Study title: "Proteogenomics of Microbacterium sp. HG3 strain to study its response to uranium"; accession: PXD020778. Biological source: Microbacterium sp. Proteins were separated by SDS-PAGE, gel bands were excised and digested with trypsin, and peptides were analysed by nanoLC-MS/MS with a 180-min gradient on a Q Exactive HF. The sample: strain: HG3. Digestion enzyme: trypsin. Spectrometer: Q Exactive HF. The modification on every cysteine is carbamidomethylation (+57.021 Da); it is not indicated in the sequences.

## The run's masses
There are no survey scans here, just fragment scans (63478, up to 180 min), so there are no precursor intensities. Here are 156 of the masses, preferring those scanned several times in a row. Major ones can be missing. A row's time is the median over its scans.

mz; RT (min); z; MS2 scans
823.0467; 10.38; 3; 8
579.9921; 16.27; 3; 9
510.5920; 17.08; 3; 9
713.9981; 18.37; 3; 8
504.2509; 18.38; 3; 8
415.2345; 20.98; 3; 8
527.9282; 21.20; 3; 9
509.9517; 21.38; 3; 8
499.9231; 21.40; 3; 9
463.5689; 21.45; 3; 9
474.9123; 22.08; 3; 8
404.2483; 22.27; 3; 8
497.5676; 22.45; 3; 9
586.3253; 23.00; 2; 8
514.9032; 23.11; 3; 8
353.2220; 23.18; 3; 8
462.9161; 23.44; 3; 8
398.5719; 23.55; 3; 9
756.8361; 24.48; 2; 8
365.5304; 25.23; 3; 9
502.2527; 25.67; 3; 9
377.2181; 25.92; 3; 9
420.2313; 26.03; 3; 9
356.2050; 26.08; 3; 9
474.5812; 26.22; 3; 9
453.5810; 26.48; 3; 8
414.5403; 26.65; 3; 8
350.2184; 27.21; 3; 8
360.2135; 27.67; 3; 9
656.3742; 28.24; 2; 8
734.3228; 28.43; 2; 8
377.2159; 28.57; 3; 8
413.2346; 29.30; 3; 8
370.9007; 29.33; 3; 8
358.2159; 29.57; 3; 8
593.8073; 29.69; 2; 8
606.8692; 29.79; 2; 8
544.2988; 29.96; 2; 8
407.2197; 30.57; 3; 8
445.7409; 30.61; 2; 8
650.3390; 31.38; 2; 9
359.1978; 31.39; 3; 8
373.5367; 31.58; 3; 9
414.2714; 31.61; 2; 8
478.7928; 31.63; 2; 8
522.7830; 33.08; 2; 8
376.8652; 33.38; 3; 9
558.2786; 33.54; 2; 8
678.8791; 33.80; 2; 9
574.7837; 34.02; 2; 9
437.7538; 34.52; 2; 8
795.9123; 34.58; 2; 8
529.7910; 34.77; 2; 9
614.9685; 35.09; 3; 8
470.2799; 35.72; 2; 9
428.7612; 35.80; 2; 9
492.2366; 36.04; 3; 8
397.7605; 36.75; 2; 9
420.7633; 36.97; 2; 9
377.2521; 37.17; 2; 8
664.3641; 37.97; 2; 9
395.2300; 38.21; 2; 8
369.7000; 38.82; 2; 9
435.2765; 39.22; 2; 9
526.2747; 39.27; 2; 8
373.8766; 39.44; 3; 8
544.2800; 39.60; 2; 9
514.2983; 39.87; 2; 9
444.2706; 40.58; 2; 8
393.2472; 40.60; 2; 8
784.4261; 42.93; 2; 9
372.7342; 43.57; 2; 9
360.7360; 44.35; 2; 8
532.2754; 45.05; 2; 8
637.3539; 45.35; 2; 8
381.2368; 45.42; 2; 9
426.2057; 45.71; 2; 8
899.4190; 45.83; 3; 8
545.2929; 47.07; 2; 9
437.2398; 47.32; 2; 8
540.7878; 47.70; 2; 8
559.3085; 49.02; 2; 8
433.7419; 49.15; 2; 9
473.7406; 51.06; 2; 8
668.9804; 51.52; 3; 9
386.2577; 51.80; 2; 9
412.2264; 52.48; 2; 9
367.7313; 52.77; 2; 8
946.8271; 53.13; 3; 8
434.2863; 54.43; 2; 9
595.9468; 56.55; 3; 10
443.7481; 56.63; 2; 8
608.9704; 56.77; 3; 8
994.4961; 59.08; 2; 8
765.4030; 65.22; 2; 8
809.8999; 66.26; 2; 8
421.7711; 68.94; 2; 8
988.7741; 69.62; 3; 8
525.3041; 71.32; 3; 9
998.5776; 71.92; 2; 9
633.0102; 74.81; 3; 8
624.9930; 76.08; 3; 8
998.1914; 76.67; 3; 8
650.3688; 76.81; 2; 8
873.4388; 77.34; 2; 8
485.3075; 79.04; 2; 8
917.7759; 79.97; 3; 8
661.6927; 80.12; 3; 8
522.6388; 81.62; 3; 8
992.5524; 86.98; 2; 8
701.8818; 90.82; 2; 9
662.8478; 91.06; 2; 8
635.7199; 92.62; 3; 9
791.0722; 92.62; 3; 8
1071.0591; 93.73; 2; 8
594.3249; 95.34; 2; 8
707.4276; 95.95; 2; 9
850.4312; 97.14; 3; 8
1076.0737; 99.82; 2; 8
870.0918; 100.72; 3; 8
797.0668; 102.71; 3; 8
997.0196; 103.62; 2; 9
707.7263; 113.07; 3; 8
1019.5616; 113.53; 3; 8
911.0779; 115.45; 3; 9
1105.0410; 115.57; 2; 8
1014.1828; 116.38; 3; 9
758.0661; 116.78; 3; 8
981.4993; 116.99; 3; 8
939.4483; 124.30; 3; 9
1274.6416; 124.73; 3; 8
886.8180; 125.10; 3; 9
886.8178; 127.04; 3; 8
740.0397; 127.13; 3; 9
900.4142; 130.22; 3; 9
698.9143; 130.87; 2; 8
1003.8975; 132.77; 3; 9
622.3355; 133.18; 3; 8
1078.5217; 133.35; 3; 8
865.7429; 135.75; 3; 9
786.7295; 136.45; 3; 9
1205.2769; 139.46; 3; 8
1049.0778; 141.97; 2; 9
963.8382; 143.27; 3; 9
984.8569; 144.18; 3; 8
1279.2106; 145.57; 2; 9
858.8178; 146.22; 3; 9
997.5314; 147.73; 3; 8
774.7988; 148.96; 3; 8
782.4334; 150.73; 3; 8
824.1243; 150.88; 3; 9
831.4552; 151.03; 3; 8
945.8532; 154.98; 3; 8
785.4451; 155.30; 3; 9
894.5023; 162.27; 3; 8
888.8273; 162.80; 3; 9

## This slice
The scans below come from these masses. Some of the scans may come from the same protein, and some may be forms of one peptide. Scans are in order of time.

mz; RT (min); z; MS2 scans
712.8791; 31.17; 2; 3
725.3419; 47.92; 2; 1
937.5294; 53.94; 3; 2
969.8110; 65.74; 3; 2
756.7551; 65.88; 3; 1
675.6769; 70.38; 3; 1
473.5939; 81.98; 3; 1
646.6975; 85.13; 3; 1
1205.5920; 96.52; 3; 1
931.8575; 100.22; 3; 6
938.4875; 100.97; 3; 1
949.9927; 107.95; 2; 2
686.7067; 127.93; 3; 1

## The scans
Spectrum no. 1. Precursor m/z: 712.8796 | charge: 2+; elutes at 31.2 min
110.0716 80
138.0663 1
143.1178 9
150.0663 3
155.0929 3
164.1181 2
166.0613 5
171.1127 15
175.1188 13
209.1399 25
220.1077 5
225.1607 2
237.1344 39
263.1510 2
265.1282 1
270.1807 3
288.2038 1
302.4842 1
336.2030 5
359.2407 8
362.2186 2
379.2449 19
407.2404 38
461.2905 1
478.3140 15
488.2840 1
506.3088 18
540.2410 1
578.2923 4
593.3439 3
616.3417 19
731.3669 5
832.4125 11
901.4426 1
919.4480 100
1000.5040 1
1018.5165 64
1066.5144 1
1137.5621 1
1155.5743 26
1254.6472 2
Potential peptides:
- GLVHVSTDQEALR (confident)
Source protein: Tyrosine--tRNA ligase (tyrS, A0AAD3ZYT3, Microbacterium maritypicum)
Labelled peaks: 110.0716: immonium H; 143.1178: a2; 171.1127: b2; 175.1188: y1; 209.1399: internal VH-CO; 237.1344: internal VH; 270.1807: b3; 288.2038: y2; 336.2030: internal VHV; 359.2407: y3; 379.2449: a4; 407.2404: b4; 478.3140: a5; 488.2840: y4; 506.3088: b5; 578.2923: y10^2; 593.3439: b6; 616.3417: y5; 731.3669: y6; 832.4125: y7; 901.4426: y8-H2O; 919.4480: y8; 1000.5040: y9-H2O; 1018.5165: y9; 1066.5144: b10; 1137.5621: b11; 1155.5743: y10; 1254.6472: y11

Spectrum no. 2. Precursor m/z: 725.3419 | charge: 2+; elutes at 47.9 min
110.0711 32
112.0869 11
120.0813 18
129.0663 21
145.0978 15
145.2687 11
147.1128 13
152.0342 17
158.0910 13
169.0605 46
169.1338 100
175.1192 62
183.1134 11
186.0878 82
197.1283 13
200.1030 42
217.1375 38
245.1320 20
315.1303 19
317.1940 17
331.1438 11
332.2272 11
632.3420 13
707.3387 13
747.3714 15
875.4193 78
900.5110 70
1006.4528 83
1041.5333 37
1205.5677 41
Potential peptides:
- LMAQMGADVTDAAR (confident)
Labelled peaks: 112.0869: immonium R-NH3; 158.0910: y1-NH3; 175.1192: y1; 217.1375: a2; 245.1320: b2; 317.1940: y3; 331.1438: internal MAQ; 632.3420: y6; 747.3714: y7; 875.4193: y9; 1006.4528: y10; 1205.5677: y12

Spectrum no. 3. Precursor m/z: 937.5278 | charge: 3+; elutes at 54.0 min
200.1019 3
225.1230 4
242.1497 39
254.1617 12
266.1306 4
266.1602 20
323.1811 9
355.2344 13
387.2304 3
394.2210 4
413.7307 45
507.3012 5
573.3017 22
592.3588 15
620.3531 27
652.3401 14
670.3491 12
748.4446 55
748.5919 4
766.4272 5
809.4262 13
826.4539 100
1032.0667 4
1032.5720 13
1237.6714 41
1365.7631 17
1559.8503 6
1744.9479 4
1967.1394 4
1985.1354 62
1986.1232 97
Potential peptides:
- IQLAGHKPLGLVGGSTGLIGDPRPTAER (possible)
Source protein: Tyrosine--tRNA ligase (tyrS, A0AAD3ZYT3, Microbacterium maritypicum), if the peptide is right
Labelled peaks: 225.1230: b2-NH3; 242.1497: b2; 254.1617: internal PR; 266.1602: internal HK; 323.1811: internal GHK; 355.2344: b3; 394.2210: internal AGHK; 413.7307: y7^2; 573.3017: y5; 592.3588: a6; 620.3531: b6; 652.3401: internal PRPTAE; 748.4446: b7; 809.4262: y7-NH3; 826.4539: y7; 1032.0667: y21^2; 1985.1354: b21; 1986.1232: b21 isotope

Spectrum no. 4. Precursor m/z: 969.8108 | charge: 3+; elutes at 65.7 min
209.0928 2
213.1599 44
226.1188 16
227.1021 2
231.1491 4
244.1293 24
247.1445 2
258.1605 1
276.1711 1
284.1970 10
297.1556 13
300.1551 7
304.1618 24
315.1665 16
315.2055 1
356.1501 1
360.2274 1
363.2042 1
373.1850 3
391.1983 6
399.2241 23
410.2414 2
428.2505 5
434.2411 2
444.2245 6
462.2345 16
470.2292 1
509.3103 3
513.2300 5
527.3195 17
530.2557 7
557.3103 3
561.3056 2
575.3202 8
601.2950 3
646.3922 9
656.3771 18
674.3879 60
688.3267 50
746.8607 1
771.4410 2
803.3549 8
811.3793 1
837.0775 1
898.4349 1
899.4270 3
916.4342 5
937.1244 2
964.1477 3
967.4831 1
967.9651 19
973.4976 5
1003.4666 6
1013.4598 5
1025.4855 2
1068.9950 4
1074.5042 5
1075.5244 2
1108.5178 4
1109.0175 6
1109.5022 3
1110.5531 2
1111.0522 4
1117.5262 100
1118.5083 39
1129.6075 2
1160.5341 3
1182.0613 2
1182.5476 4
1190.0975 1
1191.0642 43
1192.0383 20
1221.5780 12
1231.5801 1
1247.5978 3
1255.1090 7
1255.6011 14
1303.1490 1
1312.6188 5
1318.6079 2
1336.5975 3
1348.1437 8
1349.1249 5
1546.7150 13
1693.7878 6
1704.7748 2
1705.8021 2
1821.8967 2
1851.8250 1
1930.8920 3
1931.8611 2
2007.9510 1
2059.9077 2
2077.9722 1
Potential peptides:
- VLADKFPSDTNVQRDFASIDSAPEER (confident)
Labelled peaks: 209.0928: internal PE-H2O; 213.1599: b2; 227.1021: internal PE; 244.1293: internal DK; 276.1711: internal KF; 284.1970: b3; 300.1551: internal LAD; 304.1618: y2; 315.1665: internal ADK; 391.1983: internal DKF; 399.2241: b4; 428.2505: internal LADK; 462.2345: internal ADKF; 509.3103: b5-H2O; 513.2300: y4-NH3; 527.3195: b5; 530.2557: y4; 601.2950: y5; 646.3922: a6; 656.3771: b6-H2O; 674.3879: b6; 688.3267: y6; 746.8607: y13^2; 771.4410: b7; 803.3549: y7; 898.4349: y8-H2O; 916.4342: y8; 967.9651: y17^2; 973.4976: b9; 1003.4666: y9; 1025.4855: y18^2; 1068.9950: y19^2; 1074.5042: y10; 1108.5178: y20-H2O^2; 1109.0175: y20-NH3^2; 1110.5531: b20^2; 1111.0522: b20^2 isotope; 1117.5262: y20^2; 1182.0613: y21-H2O^2; 1182.5476: y21-NH3^2; 1191.0642: y21^2; 1221.5780: y11; 1255.1090: y22^2; 1255.6011: y22^2 isotope; 1312.6188: y23^2; 1336.5975: y12; 1348.1437: y24^2

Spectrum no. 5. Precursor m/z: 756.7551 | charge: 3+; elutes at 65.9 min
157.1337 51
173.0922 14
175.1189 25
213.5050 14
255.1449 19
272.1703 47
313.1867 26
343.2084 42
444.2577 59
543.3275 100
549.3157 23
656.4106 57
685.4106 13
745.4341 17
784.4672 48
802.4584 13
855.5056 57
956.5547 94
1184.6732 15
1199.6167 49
Potential peptides:
- ALQVHPVGPGQDITAQLVTAPR (confident)
Source protein: Helix-turn-helix domain-containing protein (NMQ05_07995, A0ACD4BAV1, Microbacterium maritypicum)
Labelled peaks: 157.1337: a2; 173.0922: internal TA; 175.1189: y1; 255.1449: y2-NH3; 272.1703: y2; 313.1867: b3; 343.2084: y3; 444.2577: y4; 543.3275: y5; 549.3157: b5; 656.4106: y6; 745.4341: b7; 784.4672: y7; 802.4584: b8; 855.5056: y8; 956.5547: y9; 1184.6732: y11; 1199.6167: b12

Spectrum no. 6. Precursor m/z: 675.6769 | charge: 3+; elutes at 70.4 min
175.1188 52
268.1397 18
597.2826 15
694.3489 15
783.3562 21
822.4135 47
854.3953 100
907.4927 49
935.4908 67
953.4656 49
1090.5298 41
Potential peptides:
- [-17.0265]-QRPLSEQIHVAWYCVR (confident)
Labelled peaks: 175.1188: y1; 268.1397: b2; 597.2826: y4; 694.3489: b6; 783.3562: y5; 822.4135: b7; 854.3953: y6; 907.4927: a8; 935.4908: b8; 953.4656: y7; 1090.5298: y8

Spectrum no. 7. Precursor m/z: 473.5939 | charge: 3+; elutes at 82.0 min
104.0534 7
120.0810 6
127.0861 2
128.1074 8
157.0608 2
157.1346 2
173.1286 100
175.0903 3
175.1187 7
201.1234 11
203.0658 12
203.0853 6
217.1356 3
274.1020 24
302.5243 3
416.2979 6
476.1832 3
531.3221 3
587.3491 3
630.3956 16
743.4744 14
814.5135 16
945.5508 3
Potential peptides:
- SLSDAMAIVDRLK (confident)
Source protein: Protein phosphatase 2C domain-containing protein (NMQ05_00160, A0ACD4B6I0, Microbacterium maritypicum)
Labelled peaks: 104.0534: immonium M; 173.1286: a2; 175.0903: internal AM-CO; 201.1234: b2; 203.0658: internal SD; 203.0853: internal AM; 274.1020: internal SDA; 416.2979: y3; 531.3221: y4; 630.3956: y5; 743.4744: y6; 814.5135: y7; 945.5508: y8

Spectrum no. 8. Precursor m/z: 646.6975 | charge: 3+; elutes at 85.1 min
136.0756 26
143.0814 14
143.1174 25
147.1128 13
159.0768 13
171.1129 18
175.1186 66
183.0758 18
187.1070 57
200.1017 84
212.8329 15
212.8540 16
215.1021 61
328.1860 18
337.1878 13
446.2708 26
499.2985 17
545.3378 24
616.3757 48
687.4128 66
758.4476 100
Potential peptides:
- AQATIIGSGPNGLAAAVSLAR (probable)
Labelled peaks: 143.0814: internal AA; 143.1174: internal IG-CO; 171.1129: internal IG; 175.1186: y1; 183.0758: b2-NH3; 187.1070: internal VS; 200.1017: b2; 446.2708: y4; 545.3378: y5; 616.3757: y6; 687.4128: y7; 758.4476: y8

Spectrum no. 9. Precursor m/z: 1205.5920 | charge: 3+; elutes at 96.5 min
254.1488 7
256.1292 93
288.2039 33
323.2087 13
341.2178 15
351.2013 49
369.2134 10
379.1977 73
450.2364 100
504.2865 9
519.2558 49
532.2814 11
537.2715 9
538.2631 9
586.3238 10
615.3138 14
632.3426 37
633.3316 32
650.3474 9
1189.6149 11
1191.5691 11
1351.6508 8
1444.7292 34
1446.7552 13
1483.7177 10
Potential peptides:
- [-17.0265]-QAVPASIYTGPSSDSSDAPSRIPSAASETEALAELR (possible)
Labelled peaks: 254.1488: a3; 256.1292: internal PAS; 288.2039: y2; 351.2013: a4; 369.2134: internal PASI; 379.1977: b4; 450.2364: b5; 519.2558: b6-H2O; 532.2814: internal PASIY; 537.2715: b6; 632.3426: b7-H2O; 633.3316: b7-NH3; 650.3474: b7; 1189.6149: y11; 1444.7292: y14

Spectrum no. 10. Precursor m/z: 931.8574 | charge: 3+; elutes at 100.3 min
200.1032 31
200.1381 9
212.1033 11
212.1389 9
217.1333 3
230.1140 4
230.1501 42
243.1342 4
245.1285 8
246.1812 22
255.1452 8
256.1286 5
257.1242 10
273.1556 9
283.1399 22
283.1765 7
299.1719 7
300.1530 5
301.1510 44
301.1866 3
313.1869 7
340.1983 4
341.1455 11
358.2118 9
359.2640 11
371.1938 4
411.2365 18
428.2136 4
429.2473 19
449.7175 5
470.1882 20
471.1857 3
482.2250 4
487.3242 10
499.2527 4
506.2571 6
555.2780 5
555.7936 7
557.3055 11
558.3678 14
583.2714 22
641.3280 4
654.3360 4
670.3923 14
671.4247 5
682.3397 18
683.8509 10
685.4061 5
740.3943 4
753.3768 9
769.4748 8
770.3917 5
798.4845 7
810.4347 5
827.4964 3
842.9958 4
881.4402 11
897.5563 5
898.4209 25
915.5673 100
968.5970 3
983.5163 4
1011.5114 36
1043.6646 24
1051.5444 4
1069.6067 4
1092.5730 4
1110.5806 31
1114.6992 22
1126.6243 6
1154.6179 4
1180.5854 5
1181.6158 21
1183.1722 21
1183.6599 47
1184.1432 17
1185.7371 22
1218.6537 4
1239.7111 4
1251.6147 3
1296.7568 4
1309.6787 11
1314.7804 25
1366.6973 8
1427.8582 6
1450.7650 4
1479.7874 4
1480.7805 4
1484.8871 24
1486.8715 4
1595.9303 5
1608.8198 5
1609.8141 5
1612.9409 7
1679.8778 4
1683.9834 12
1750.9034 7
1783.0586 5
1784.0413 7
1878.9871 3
Potential peptides:
- AGATKPNEEIVAQGLEAAKPFIAQLVK (confident)
Labelled peaks: 200.1032: b3; 200.1381: internal AK; 212.1033: internal PN; 212.1389: internal TK-H2O; 217.1333: internal PF-CO; 230.1140: internal GAT; 230.1501: internal TK; 243.1342: internal EI; 245.1285: internal PF; 246.1812: y2; 257.1242: internal AQG; 273.1556: a4; 283.1399: b4-H2O; 283.1765: internal ATK-H2O; 299.1719: internal VAQ; 300.1530: internal GLE; 301.1510: b4; 301.1866: internal ATK; 313.1869: internal IAQ; 340.1983: internal KPN; 341.1455: internal PNE; 358.2118: internal PFI; 359.2640: y3; 371.1938: internal GLEA; 411.2365: b5-H2O; 428.2136: internal QGLE; 429.2473: b5; 449.7175: b9^2; 470.1882: internal PNEE; 487.3242: y4; 506.2571: b10^2; 555.7936: b11^2; 557.3055: internal PFIAQ; 558.3678: y5; 583.2714: internal PNEEI; 670.3923: internal PFIAQL; 682.3397: internal PNEEIV; 683.8509: b14^2; 740.3943: b15^2; 898.4209: b9; 915.5673: y8; 983.5163: a10; 1011.5114: b10; 1043.6646: y9; 1092.5730: b11-H2O; 1110.5806: b11; 1114.6992: y10; 1181.6158: b12; 1183.1722: y22^2; 1185.7371: y11; 1296.7568: y12-H2O; 1309.6787: b13; 1314.7804: y12; 1366.6973: b14; 1427.8582: y13; 1479.7874: b15; 1480.7805: b15 isotope; 1484.8871: y14; 1595.9303: y15-NH3; 1608.8198: b16; 1609.8141: b16 isotope; 1612.9409: y15; 1679.8778: b17; 1683.9834: y16; 1750.9034: b18; 1783.0586: y17; 1878.9871: b19

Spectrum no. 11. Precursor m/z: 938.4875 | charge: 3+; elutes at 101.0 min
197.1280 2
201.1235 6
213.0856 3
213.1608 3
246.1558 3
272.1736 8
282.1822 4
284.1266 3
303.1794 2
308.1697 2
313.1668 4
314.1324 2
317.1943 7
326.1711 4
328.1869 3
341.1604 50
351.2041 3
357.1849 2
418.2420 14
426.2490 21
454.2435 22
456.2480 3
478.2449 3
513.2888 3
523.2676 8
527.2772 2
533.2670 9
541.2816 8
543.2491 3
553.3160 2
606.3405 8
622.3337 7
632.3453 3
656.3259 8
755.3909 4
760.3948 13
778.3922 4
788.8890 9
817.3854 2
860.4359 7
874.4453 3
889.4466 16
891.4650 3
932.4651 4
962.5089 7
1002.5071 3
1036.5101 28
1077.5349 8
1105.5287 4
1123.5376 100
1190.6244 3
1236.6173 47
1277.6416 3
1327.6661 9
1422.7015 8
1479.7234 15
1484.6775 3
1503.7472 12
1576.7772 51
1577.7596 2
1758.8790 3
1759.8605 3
Potential peptides: unidentified
Some peaks fit a peptide that may have been co-isolated: AVEDAGLVWIGPTPESIDALGDKMTAR [z=3] - 246.1558: y2; 478.2449: y4; 606.3405: y5; 656.3259: b7; 755.3909: b8; 778.3922: y7; 962.5089: y9; 1077.5349: y10; 1190.6244: y11; 1503.7472: y14; 1758.8790: y17

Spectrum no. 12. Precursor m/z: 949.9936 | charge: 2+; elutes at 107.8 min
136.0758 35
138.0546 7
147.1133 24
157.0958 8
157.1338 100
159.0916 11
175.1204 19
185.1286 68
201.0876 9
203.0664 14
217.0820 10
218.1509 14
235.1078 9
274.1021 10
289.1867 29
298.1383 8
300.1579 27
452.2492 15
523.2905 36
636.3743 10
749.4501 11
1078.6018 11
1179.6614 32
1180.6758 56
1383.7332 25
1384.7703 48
Potential peptides:
- ALDSEGFTDTLLLAYAAK (confident)
Labelled peaks: 136.0758: immonium Y; 147.1133: y1; 157.1338: a2; 185.1286: b2; 203.0664: internal DS; 217.0820: internal SE; 218.1509: y2; 235.1078: internal AY; 274.1021: internal SEG; 289.1867: y3; 300.1579: b3; 452.2492: y4; 523.2905: y5; 636.3743: y6; 749.4501: y7; 1078.6018: y10; 1179.6614: y11; 1383.7332: y13

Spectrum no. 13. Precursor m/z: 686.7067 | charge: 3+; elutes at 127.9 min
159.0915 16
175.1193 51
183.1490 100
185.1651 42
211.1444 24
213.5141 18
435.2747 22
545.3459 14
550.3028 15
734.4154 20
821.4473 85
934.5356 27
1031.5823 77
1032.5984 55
Potential peptides:
- IVNNLDWTAPLSAIDFLR (probable)
Source protein: Tyrosine--tRNA ligase (tyrS, A0AAD3ZYT3, Microbacterium maritypicum)
Labelled peaks: 159.0915: immonium W; 175.1193: y1; 183.1490: internal PL-CO; 185.1651: a2; 211.1444: internal PL; 435.2747: y3; 550.3028: y4; 734.4154: y6; 821.4473: y7; 934.5356: y8; 1031.5823: y9

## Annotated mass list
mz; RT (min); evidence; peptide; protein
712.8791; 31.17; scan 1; GLVHVSTDQEALR; tyrS
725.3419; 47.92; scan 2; LMAQMGADVTDAAR; -
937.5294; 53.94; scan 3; IQLAGHKPLGLVGGSTGLIGDPRPTAER (uncertain); tyrS, if the peptide is right
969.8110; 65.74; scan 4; VLADKFPSDTNVQRDFASIDSAPEER; -
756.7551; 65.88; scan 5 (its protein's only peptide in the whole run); ALQVHPVGPGQDITAQLVTAPR; Helix-turn-helix domain-containing protein (A0ACD4BAV1) (rests on one peptide)
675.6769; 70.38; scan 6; [-17.0265]-QRPLSEQIHVAWYCVR; -
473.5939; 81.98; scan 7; SLSDAMAIVDRLK; Protein phosphatase 2C domain-containing protein (A0ACD4B6I0)
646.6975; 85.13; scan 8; AQATIIGSGPNGLAAAVSLAR; -
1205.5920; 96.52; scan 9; [-17.0265]-QAVPASIYTGPSSDSSDAPSRIPSAASETEALAELR (uncertain); -
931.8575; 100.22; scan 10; AGATKPNEEIVAQGLEAAKPFIAQLVK; -
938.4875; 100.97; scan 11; not assigned; -
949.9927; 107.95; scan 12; ALDSEGFTDTLLLAYAAK; -
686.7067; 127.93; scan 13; IVNNLDWTAPLSAIDFLR; tyrS

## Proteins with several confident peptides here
- Scans 1 and 13: 2 peptides of Tyrosine--tRNA ligase (tyrS, A0AAD3ZYT3, Microbacterium maritypicum). These scans cover residues 28-40 and 135-152 of its 433 residues. Scan 3 may belong here too.